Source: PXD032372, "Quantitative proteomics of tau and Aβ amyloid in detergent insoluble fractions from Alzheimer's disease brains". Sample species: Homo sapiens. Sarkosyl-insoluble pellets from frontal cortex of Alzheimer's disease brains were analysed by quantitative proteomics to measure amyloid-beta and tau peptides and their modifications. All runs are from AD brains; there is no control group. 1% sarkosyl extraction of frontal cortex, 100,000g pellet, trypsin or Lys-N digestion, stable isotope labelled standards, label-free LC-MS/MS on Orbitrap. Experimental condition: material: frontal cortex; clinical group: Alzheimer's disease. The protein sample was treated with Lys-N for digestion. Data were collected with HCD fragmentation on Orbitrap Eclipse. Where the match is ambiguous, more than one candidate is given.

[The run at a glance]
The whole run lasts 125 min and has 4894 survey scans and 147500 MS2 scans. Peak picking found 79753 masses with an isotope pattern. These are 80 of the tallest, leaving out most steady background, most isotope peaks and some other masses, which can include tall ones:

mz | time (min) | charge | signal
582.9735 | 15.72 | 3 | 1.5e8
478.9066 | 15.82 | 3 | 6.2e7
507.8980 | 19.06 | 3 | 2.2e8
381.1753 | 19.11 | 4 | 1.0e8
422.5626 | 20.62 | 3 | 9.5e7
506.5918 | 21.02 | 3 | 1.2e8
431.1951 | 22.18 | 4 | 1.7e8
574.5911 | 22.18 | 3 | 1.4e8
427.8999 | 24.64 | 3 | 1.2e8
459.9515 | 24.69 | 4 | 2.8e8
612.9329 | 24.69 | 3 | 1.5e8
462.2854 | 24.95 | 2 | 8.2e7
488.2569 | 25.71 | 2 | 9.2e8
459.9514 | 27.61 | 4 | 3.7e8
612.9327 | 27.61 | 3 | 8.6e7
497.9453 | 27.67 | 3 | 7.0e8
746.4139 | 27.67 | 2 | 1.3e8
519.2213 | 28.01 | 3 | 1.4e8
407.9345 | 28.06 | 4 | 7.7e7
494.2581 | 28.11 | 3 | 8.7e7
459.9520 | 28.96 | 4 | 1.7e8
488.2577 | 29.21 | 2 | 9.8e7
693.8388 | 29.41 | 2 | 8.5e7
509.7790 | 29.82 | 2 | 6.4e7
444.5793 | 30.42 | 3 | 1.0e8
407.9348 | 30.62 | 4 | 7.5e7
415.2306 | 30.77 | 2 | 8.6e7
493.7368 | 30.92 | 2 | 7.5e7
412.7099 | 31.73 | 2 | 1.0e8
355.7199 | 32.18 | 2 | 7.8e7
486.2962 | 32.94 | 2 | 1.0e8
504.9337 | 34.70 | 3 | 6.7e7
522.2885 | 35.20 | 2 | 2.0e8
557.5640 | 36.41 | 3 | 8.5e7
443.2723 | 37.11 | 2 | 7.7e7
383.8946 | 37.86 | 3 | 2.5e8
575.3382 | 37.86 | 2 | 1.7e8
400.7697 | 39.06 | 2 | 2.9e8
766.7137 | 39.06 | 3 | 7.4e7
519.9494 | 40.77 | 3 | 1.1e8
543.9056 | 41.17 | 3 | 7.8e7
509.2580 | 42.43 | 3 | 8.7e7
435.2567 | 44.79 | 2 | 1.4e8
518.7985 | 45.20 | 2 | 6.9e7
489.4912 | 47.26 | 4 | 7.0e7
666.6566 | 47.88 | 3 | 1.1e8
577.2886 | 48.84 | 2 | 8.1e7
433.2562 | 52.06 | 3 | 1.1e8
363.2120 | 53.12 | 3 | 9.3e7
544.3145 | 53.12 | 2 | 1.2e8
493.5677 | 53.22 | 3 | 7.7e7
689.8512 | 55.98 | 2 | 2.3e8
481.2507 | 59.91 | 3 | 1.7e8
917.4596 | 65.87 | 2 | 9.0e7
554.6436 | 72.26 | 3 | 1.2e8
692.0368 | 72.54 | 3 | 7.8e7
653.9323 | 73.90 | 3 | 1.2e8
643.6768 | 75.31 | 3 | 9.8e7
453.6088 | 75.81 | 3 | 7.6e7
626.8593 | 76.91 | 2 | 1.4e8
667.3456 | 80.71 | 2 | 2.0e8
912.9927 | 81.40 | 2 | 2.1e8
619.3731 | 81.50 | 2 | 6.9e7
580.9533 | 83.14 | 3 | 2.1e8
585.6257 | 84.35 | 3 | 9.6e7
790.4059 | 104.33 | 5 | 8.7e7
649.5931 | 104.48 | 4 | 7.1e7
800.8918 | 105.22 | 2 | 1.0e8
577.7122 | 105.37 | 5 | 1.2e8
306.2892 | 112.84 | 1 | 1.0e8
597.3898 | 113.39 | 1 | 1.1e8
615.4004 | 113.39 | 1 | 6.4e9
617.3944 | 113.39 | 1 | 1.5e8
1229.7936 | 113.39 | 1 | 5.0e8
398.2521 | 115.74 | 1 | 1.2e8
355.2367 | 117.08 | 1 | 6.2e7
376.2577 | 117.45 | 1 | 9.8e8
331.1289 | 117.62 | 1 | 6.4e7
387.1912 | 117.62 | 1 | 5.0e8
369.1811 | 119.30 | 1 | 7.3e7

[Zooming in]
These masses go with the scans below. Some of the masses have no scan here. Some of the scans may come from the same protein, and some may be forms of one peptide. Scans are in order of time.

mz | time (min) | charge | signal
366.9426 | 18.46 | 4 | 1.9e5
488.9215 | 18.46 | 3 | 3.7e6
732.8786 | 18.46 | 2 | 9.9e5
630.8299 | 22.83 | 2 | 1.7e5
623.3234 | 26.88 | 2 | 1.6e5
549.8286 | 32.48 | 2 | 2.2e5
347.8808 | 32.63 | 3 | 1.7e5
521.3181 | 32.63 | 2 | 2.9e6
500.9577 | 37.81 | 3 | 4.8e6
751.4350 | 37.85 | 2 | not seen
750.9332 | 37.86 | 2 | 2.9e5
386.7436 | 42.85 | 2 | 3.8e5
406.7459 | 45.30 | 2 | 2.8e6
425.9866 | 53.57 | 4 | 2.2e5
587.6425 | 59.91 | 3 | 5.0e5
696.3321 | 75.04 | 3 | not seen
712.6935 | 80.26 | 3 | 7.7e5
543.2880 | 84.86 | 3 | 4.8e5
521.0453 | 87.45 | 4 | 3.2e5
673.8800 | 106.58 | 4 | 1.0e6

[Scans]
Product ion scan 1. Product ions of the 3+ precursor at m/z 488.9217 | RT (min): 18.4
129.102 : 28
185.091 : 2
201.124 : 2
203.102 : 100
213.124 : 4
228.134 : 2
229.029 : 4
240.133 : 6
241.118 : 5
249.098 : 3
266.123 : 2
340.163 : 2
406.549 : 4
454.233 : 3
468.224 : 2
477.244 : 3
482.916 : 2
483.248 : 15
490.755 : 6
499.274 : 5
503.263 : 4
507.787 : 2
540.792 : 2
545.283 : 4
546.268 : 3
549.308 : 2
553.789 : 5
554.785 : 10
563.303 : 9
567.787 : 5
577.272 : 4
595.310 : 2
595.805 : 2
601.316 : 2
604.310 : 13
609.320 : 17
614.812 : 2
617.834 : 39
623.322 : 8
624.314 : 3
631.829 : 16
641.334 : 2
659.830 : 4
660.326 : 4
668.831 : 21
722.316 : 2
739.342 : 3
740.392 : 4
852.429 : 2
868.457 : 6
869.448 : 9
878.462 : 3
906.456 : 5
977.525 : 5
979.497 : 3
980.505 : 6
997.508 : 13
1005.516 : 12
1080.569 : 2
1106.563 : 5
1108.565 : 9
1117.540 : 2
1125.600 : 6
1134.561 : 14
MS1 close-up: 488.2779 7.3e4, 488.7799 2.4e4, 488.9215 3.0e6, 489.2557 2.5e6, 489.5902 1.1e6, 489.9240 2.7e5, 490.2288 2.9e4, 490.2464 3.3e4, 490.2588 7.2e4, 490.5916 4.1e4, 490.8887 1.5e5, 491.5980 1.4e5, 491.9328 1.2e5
Peptide call: KEVQQIRDQHPS (high, 99%)
From: Microtubule-associated protein 1 light chain 3 alpha (MAP1LC3A, Q9H492)
Ions assigned:
- y2, 203.102
- y3, 340.163
- y4, 468.224
- y6, 739.342
- y7, 852.429
- y8, 980.505
- y8(2+), 490.755
- y9, 1108.565
- y9(2+), 554.785
- y10(2+), 604.310
- y11(2+), 668.831
- b8(2+), 499.274
- b9, 1125.600
- b9(2+), 563.303
- b10(2+), 631.829
- y2-H2O, 185.091
- y6-NH3, 722.316
- y9-NH3(2+), 546.268
- y10-NH3(2+), 595.805
- y11-H2O(2+), 659.830
- y11-NH3(2+), 660.326
- b2-H2O, 240.133
- b2-NH3, 241.118
- b5-H2O, 595.310
- b10-NH3(2+), 623.322
- p-H2O(3+), 482.916
- p-NH3(3+), 483.248
- int(VQ), 228.134
- int(QH), 266.123

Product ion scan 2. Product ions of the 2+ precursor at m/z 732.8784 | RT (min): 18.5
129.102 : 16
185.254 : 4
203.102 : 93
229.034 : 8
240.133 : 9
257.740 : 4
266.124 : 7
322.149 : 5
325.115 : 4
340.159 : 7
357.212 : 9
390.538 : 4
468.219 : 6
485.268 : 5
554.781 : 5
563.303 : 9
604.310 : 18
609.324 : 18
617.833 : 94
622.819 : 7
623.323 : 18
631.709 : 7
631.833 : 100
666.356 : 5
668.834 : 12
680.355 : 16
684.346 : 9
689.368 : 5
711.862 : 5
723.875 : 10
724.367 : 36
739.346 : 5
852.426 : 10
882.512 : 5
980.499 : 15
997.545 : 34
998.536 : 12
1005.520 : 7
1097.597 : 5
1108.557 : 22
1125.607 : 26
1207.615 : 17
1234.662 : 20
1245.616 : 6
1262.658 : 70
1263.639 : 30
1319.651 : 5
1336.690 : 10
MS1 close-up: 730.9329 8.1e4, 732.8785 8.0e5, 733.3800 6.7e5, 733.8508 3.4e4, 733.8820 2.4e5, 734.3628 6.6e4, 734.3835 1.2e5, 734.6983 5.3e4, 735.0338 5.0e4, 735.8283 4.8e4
The same neutral mass as scan 1, at another charge and at about the same time. The peaks in common include that scan's y4, y6, y7, y8, y9, y9(2+), y10(2+) and y11(2+).
Peptide call: KEVQQIRDQHPS (high, 99%)
From: Microtubule-associated protein 1 light chain 3 alpha (MAP1LC3A, Q9H492)
Ions assigned:
- y2, 203.102
- y3, 340.159
- y4, 468.219
- y6, 739.346
- y7, 852.426
- y8, 980.499
- y9, 1108.557
- y9(2+), 554.781
- y10, 1207.615
- y10(2+), 604.310
- y11(2+), 668.834
- b3, 357.212
- b4, 485.268
- b7, 882.512
- b8, 997.545
- b9, 1125.607
- b9(2+), 563.303
- b10, 1262.658
- b10(2+), 631.833
- b11(2+), 680.355
- y3-H2O, 322.149
- b2-H2O, 240.133
- b10-NH3, 1245.616
- b10-H2O(2+), 622.819
- b10-NH3(2+), 623.323
- a9, 1097.597
- a10, 1234.662
- p-H2O(2+), 723.875
- p-NH3(2+), 724.367
- int(QH), 266.124

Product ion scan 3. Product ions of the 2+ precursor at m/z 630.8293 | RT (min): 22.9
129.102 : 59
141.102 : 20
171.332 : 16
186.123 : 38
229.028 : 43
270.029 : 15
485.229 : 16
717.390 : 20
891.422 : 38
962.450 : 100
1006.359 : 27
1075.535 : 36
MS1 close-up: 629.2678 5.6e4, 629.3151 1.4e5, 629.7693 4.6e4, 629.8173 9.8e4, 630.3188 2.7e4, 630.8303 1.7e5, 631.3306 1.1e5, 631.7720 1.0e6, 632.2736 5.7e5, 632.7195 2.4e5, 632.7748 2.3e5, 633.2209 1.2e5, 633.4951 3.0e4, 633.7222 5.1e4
Peptide call: KGIAEGTFSHLT (medium, 80%); or KGIAVMDKEGNV (very low, 5%)
From: Leucine-rich repeat transmembrane protein FLRT2 (FLRT2, O43155), if the peptide is right
Ions assigned (first sequence):
- y8, 891.422
- y9, 962.450
- y10, 1075.535
- b2, 186.123

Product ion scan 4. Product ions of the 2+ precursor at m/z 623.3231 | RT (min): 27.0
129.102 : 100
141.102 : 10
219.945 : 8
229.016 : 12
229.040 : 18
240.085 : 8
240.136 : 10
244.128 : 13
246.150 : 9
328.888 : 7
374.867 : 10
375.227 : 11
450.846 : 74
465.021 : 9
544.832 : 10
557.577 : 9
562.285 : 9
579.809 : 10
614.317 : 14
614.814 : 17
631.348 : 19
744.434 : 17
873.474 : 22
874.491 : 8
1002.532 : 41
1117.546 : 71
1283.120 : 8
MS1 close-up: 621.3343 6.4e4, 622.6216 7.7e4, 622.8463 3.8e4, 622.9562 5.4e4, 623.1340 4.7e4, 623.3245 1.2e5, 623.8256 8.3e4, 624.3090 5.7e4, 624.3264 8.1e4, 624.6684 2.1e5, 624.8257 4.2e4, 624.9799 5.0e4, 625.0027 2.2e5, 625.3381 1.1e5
Peptide call: KDEEIQQLRS (high, 99%)
From: Unconventional myosin-XVIIIa (MYO18A, Q92614)
Ions assigned:
- y5, 631.348
- y6, 744.434
- y7, 873.474
- y9, 1117.546
- b2, 244.128
- b9-NH3(2+), 562.285
- p-H2O(2+), 614.317
- p-NH3(2+), 614.814

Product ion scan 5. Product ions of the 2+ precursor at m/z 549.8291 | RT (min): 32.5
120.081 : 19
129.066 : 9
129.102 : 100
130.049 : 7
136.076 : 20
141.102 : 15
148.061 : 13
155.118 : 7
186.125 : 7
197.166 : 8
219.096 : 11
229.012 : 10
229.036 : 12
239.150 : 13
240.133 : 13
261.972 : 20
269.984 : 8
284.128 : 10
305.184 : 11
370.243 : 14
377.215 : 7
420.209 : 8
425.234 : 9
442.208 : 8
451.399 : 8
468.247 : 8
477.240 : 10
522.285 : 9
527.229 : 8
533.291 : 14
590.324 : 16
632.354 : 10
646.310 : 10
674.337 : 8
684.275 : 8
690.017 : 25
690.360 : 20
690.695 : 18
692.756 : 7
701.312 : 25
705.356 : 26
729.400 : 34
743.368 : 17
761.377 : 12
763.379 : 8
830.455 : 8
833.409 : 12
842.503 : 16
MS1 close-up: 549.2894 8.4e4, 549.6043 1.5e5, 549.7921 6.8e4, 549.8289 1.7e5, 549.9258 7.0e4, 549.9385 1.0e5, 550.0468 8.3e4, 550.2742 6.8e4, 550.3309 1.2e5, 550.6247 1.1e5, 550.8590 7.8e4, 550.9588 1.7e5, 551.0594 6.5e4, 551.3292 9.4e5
Peptide call: KQLPVLDK[+57.0215]T (medium, 70%); or KQLPVLD[+57.0215]KT (very low, 5%)
From: Microtubule-associated protein 1 light chain 3 alpha (MAP1LC3A, Q9H492) (or a close relative), if the peptide is right
Ions assigned (first sequence):
- y2, 305.184
- y3, 420.209
- y4, 533.291
- y5, 632.354
- y6, 729.400
- y7, 842.503
- b3, 370.243
- b2-H2O, 239.150
- b2-NH3, 240.133

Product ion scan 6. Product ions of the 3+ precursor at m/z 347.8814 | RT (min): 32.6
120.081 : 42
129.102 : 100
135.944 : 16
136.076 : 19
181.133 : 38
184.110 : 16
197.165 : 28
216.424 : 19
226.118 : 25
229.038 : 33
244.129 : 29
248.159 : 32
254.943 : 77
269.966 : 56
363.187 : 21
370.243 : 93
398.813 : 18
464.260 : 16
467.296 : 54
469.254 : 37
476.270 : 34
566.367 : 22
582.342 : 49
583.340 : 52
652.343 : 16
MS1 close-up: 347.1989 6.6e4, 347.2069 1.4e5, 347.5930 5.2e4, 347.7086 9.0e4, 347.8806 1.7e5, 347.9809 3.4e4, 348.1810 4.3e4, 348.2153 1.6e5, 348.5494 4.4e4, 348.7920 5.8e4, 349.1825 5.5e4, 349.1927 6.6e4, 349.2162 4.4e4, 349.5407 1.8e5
Peptide call: KQLPVLDKT (high, 99%)
From: Microtubule-associated protein 1 light chain 3 alpha (MAP1LC3A, Q9H492) (or a close relative)
Ions assigned:
- y2, 248.159
- y3, 363.187
- y4, 476.270
- b3, 370.243
- b4, 467.296
- b5, 566.367
- b2-H2O(2+), 120.081

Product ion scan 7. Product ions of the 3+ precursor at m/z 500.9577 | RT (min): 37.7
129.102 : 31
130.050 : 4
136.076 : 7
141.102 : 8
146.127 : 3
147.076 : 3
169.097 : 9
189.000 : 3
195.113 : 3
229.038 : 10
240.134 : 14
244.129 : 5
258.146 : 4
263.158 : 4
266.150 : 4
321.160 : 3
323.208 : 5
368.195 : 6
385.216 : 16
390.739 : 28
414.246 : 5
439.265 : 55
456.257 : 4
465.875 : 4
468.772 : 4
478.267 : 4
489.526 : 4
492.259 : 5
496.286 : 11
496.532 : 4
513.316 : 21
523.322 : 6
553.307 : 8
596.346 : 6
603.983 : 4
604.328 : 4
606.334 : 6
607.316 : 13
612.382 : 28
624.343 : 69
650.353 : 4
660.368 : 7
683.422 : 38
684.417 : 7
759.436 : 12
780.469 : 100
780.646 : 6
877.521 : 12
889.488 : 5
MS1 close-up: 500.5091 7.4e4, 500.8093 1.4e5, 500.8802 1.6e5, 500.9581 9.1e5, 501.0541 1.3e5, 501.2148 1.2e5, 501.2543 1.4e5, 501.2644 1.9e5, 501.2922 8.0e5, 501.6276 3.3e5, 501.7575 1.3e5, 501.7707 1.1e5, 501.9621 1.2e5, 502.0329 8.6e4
Peptide call: KQQPAAPPAVVRAPA (high, 99%)
From: Myelin-associated oligodendrocyte basic protein (MOBP, Q13875)
Ions assigned:
- y3, 258.146
- y4, 414.246
- y5, 513.316
- y6, 612.382
- y7, 683.422
- y8, 780.469
- y8(2+), 390.739
- y9, 877.521
- y9(2+), 439.265
- b3, 385.216
- b5, 553.307
- b6, 624.343
- b9, 889.488
- y2-H2O, 169.097
- y5-NH3, 496.286
- b2-NH3, 240.134
- b3-NH3, 368.195
- b6-H2O, 606.334
- b6-NH3, 607.316
- a6, 596.346
- int(PP), 195.113
- int(APP), 266.150

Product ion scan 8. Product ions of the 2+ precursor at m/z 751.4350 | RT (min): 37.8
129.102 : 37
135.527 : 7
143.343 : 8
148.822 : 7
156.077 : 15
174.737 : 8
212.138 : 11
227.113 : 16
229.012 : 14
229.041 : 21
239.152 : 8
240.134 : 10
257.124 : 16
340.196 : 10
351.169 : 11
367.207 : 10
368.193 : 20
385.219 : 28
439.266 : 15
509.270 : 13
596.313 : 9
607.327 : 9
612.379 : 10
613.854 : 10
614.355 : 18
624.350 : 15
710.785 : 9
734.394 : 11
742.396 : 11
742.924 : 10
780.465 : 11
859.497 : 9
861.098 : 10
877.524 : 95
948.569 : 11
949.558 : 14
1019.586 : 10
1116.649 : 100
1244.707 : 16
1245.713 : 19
Peptide call: KQQPAAPPAVVRAPA selected as M+1 (high, 99%)
From: Myelin-associated oligodendrocyte basic protein (MOBP, Q13875)
Ions assigned:
- y6, 612.379
- y8, 780.465
- y9, 877.524
- y9(2+), 439.266
- y10, 948.569
- y11, 1019.586
- y12, 1116.649
- y13, 1244.707
- b3, 385.219
- b6, 624.350
- y13-NH3(2+), 614.355
- b2-H2O, 239.152
- b2-NH3, 240.134
- b3-H2O, 367.207
- b3-NH3, 368.193
- b6-NH3, 607.327
- b12-NH3(2+), 613.854
- int(QQ), 257.124
- y13 isotope, 1245.713

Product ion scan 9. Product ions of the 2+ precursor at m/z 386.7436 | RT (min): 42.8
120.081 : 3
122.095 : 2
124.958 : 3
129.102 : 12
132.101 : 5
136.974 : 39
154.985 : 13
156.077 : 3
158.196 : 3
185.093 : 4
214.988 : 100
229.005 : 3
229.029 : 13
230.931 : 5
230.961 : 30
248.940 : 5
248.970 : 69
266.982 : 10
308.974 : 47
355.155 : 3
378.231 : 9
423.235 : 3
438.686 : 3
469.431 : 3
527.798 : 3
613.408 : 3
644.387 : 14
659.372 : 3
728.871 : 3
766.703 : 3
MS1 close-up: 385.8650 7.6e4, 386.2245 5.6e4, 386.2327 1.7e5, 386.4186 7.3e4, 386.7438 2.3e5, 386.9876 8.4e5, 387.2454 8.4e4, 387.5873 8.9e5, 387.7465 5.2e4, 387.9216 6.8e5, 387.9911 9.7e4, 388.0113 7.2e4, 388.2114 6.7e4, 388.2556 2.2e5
Peptide call: none found

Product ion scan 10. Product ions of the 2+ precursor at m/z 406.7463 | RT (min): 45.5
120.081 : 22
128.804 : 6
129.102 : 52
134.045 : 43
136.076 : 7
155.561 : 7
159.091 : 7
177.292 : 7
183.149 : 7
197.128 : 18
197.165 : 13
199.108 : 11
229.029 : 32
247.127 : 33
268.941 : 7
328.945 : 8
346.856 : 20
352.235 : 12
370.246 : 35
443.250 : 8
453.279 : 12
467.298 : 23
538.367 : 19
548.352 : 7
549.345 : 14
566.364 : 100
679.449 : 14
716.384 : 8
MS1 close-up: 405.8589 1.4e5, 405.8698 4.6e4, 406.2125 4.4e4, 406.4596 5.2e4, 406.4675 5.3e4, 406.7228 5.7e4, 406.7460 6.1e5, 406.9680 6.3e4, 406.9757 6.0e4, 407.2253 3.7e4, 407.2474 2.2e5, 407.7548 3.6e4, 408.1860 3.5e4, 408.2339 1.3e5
Compared with scan 6, the neutral mass is about 229.14 Da lighter. The peaks in common include scan 6's b3, b4 and b5. Moved by the same mass: that scan's y3 to 134.045 (y1 here), y4 to 247.127 (y2 here).
Peptide call: KQLPVLD (high, 98%)
From: Microtubule-associated protein 1 light chain 3 alpha (MAP1LC3A, Q9H492) (or a close relative)
Ions assigned:
- y1, 134.045
- y2, 247.127
- y4, 443.250
- b3, 370.246
- b4, 467.298
- b5, 566.364
- b6, 679.449
- b3-H2O, 352.235
- b5-H2O, 548.352
- b5-NH3, 549.345
- int(PV), 197.128

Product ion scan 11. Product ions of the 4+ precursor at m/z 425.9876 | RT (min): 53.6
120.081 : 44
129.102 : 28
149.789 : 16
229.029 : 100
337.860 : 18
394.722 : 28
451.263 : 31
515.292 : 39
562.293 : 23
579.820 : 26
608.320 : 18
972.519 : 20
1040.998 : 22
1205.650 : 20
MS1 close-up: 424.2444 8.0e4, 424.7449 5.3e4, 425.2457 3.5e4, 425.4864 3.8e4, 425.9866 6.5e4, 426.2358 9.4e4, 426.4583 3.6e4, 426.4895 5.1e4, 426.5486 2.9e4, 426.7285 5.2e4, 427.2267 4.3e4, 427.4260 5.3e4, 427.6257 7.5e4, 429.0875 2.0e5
Peptide call: KTALEEQLSRLQRE (fairly high, 90%)
From: Unconventional myosin-XVIIIa (MYO18A, Q92614)
Ions assigned:
- y6(2+), 394.722
- y7(2+), 451.263
- y8(2+), 515.292
- y9(2+), 579.820

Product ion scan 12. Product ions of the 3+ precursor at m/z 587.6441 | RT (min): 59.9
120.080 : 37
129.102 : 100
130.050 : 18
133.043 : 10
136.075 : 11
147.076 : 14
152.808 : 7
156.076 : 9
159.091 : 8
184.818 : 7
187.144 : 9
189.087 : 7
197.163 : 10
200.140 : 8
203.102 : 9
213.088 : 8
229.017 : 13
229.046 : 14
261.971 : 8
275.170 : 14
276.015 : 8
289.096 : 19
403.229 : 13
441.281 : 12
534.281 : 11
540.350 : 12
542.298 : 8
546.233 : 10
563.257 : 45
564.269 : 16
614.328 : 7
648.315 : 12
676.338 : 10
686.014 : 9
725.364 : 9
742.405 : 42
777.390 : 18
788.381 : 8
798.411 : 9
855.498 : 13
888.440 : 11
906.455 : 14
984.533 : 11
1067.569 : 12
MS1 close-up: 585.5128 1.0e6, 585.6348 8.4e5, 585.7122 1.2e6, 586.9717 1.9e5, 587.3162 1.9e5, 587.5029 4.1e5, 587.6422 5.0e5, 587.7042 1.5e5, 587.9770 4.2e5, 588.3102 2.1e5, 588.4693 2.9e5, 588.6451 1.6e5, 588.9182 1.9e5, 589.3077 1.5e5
Peptide call: KQALVSDLETIC[+57.0215]GAKQ (high, 99%)
From: Tripartite motif-containing protein 3 (TRIM3, O75382)
Ions assigned:
- y1, 147.076
- y2, 275.170
- y4, 403.229
- y5, 563.257
- y6, 676.338
- y7, 777.390
- b4, 441.281
- b5, 540.350
- b7, 742.405
- b8, 855.498
- b9, 984.533
- y1-NH3, 130.050
- y5-NH3, 546.233
- b2-H2O(2+), 120.080
- b10-H2O, 1067.569
- b10-H2O(2+), 534.281
- int(AK), 200.140
- int(C[+57.0215]GA), 289.096
- C(cam) immonium, 133.043

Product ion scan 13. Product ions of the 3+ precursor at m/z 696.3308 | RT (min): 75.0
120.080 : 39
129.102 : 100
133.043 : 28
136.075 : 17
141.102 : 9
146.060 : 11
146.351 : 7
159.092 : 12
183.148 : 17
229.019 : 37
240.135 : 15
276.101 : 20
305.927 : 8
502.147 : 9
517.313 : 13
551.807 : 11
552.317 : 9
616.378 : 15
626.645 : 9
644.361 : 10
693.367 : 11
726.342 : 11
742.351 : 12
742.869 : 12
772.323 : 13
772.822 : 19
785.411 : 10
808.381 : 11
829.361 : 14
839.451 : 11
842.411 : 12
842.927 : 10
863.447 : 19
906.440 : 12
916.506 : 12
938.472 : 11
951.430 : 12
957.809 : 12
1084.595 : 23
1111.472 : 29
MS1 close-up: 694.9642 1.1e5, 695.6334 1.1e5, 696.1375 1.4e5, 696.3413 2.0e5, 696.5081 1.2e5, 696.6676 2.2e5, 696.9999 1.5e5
Peptide call: KQFLVC[+57.0215]SIC[+57.0215]LDRYQC[+57.0215]P (fairly high, 90%)
From: Tripartite motif-containing protein 3 (TRIM3, O75382)
Ions assigned:
- y2, 276.101
- y7, 951.430
- y8, 1111.472
- b4, 517.313
- b5, 616.378
- b7, 863.447
- b13(2+), 842.411
- b14(2+), 906.440
- b2-NH3, 240.135
- b2-H2O(2+), 120.080
- C(cam) immonium, 133.043
- Y immonium, 136.075

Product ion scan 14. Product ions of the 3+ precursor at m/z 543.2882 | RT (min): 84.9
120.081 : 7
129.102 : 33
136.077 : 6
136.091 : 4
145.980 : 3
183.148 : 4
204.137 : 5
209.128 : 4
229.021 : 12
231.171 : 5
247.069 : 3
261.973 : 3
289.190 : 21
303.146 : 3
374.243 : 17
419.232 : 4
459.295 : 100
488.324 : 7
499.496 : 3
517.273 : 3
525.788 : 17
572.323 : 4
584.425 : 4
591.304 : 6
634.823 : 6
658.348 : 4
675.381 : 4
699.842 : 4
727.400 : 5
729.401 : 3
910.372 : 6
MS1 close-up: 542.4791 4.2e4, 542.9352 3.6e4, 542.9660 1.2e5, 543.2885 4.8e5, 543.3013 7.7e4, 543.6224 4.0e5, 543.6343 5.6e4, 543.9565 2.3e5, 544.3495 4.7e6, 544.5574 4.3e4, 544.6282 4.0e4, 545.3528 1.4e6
Peptide call: KFLVPDHVNMSELV (fairly high, 90%)
From: Microtubule-associated protein 1 light chain 3 alpha (MAP1LC3A, Q9H492)
Ions assigned:
- y2, 231.171
- b4, 488.324
- b7(2+), 419.232
- b9(2+), 525.788
- b10(2+), 591.304
- b11(2+), 634.823
- b9-NH3(2+), 517.273
- F immonium, 120.081

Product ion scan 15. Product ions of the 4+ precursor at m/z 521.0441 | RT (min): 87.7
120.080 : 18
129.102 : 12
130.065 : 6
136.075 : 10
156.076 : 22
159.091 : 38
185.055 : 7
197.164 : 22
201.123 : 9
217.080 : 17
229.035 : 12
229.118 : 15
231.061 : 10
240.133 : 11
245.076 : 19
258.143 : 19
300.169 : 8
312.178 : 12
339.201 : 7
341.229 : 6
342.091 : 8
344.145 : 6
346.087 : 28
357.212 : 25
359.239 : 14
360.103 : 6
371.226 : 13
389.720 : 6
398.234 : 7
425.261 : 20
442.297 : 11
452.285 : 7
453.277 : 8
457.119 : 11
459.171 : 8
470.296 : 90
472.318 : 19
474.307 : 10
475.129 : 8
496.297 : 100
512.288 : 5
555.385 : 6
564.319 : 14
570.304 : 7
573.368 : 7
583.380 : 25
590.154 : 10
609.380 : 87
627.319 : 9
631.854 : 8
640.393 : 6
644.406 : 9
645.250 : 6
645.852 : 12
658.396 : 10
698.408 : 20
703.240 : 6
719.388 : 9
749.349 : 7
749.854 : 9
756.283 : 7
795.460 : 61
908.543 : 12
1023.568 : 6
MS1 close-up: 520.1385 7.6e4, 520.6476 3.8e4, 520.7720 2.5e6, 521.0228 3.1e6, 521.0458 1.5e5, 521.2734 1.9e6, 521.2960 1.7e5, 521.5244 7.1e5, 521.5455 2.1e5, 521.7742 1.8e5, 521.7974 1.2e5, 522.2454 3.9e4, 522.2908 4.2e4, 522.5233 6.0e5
Peptide call: KVQLANQIYDLVDRHLR (fairly high, 90%)
From: Inhibitor of growth protein 3 (ING3, Q9NXR8)
Ions assigned:
- y3, 425.261
- y6, 795.460
- y6(2+), 398.234
- y7, 908.543
- y8, 1023.568
- y8(2+), 512.288
- y6-NH3(2+), 389.720
- b3-NH3, 339.201
- b4-NH3, 452.285
- Y immonium, 136.075
Likely co-fragmented peptide: KEVLLDEDDDLWIALRH, 4+, precursor 520.77. Ions: y1 156.076, b2 258.143, y2 312.178, b3 357.212, b4 470.296, y4 496.297, b5 583.380, y5 609.380, b6 698.408

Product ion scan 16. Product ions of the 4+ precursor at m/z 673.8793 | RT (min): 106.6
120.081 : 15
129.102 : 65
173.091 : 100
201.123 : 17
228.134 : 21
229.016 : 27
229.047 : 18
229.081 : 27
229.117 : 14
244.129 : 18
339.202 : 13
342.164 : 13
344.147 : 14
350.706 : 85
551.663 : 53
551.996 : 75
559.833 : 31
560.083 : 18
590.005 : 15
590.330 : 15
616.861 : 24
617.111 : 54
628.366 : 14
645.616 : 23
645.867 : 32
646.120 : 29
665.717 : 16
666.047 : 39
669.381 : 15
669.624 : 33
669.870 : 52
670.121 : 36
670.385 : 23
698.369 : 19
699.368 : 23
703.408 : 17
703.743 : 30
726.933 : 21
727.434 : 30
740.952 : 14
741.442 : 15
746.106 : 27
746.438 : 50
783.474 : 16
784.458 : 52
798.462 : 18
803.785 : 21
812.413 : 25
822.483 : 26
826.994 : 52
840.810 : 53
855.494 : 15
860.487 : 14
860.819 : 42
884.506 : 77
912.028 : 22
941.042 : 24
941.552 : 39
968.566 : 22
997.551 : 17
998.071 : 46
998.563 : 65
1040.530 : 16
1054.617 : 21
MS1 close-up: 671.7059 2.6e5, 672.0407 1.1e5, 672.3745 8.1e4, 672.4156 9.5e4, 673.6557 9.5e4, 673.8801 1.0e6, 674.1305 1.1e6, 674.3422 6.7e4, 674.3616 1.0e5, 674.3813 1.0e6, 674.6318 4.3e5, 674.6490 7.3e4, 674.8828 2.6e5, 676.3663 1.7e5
Peptide call: [+42.0106]-ADLDKLNIDSIIQRLLEVRGSKPG (high, 99%)
From: Serine/threonine-protein phosphatase PP1-gamma catalytic subunit (PPP1CC, P36873)
Ions assigned:
- y2, 173.091
- y7(2+), 350.706
- y12(2+), 670.385
- y13(2+), 726.933
- y14(2+), 783.474
- y15(2+), 826.994
- y15(3+), 551.663
- y16(2+), 884.506
- y16(3+), 590.005
- y17(2+), 941.042
- y18(2+), 998.071
- y18(3+), 665.717
- y19(2+), 1054.617
- y19(3+), 703.408
- y20(3+), 746.106
- y21(3+), 784.458
- y22(4+), 616.861
- y23(3+), 860.487
- y23(4+), 645.616
- b2, 229.081
- b3, 342.164
- b6, 698.369
- b7, 812.413
- b9, 1040.530
- b22(3+), 840.810
- p-H2O(4+), 669.381
- p-NH3(4+), 669.624
- int(SI), 201.123
- int(LN), 228.134
- int(DL), 229.117
- int(DK), 244.129
- int(DLD), 344.147
- y15(3+) isotope, 551.996
- y22(4+) isotope, 617.111
- y23(4+) isotope, 645.867
- y23(4+) 2nd isotope, 646.120
- p-NH3(4+) isotope, 669.870
- p-NH3(4+) 2nd isotope, 670.121
- y19(3+) isotope, 703.743
- y13(2+) isotope, 727.434
- y20(3+) isotope, 746.438
- y23(3+) isotope, 860.819
- y17(2+) isotope, 941.552

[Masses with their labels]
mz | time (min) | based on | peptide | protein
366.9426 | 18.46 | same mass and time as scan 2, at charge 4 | KEVQQIRDQHPS | MAP1LC3A
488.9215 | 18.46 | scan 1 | KEVQQIRDQHPS | MAP1LC3A
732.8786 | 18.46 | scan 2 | KEVQQIRDQHPS | MAP1LC3A
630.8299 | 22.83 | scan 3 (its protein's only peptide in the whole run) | KGIAEGTFSHLT (uncertain) | FLRT2, if the peptide is right (rests on one peptide)
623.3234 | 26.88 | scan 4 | KDEEIQQLRS | MYO18A
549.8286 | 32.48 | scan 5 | KQLPVLDK[+57.0215]T (uncertain) | MAP1LC3A (or a close relative), if the peptide is right
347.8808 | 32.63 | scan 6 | KQLPVLDKT | MAP1LC3A (or a close relative)
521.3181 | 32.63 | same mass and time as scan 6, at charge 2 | KQLPVLDKT | MAP1LC3A (or a close relative)
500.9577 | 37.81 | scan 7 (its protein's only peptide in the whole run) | KQQPAAPPAVVRAPA | MOBP (rests on one peptide)
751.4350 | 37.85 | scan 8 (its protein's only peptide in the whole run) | KQQPAAPPAVVRAPA selected as M+1 | MOBP (rests on one peptide)
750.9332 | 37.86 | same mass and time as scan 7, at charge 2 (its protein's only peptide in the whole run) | KQQPAAPPAVVRAPA | MOBP (rests on one peptide)
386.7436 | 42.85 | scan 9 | not assigned | -
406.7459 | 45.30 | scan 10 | KQLPVLD | MAP1LC3A (or a close relative)
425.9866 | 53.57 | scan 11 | KTALEEQLSRLQRE | MYO18A
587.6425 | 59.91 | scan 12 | KQALVSDLETIC[+57.0215]GAKQ | TRIM3
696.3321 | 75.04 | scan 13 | KQFLVC[+57.0215]SIC[+57.0215]LDRYQC[+57.0215]P | TRIM3
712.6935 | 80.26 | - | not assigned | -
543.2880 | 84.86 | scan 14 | KFLVPDHVNMSELV | MAP1LC3A
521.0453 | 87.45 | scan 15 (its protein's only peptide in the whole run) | KVQLANQIYDLVDRHLR | ING3 (rests on one peptide)
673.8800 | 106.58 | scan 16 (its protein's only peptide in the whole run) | [+42.0106]-ADLDKLNIDSIIQRLLEVRGSKPG | PPP1CC (rests on one peptide)

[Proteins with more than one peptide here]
- Scans 1, 2, 6, 10 and 14: 4 peptides of Microtubule-associated protein 1 light chain 3 alpha (MAP1LC3A, Q9H492). These scans cover residues 18-29 and 42-64 of its 121 residues. 2 of the peptides could also come from a close relative. Scan 5 may belong here too.
- Scans 4 and 11: 2 peptides of Unconventional myosin-XVIIIa (MYO18A, Q92614). These scans cover residues 1259-1268 and 1727-1740 of its 2054 residues.
- Scans 12 and 13: 2 peptides of Tripartite motif-containing protein 3 (TRIM3, O75382). These scans cover residues 17-32 and 216-231 of its 744 residues.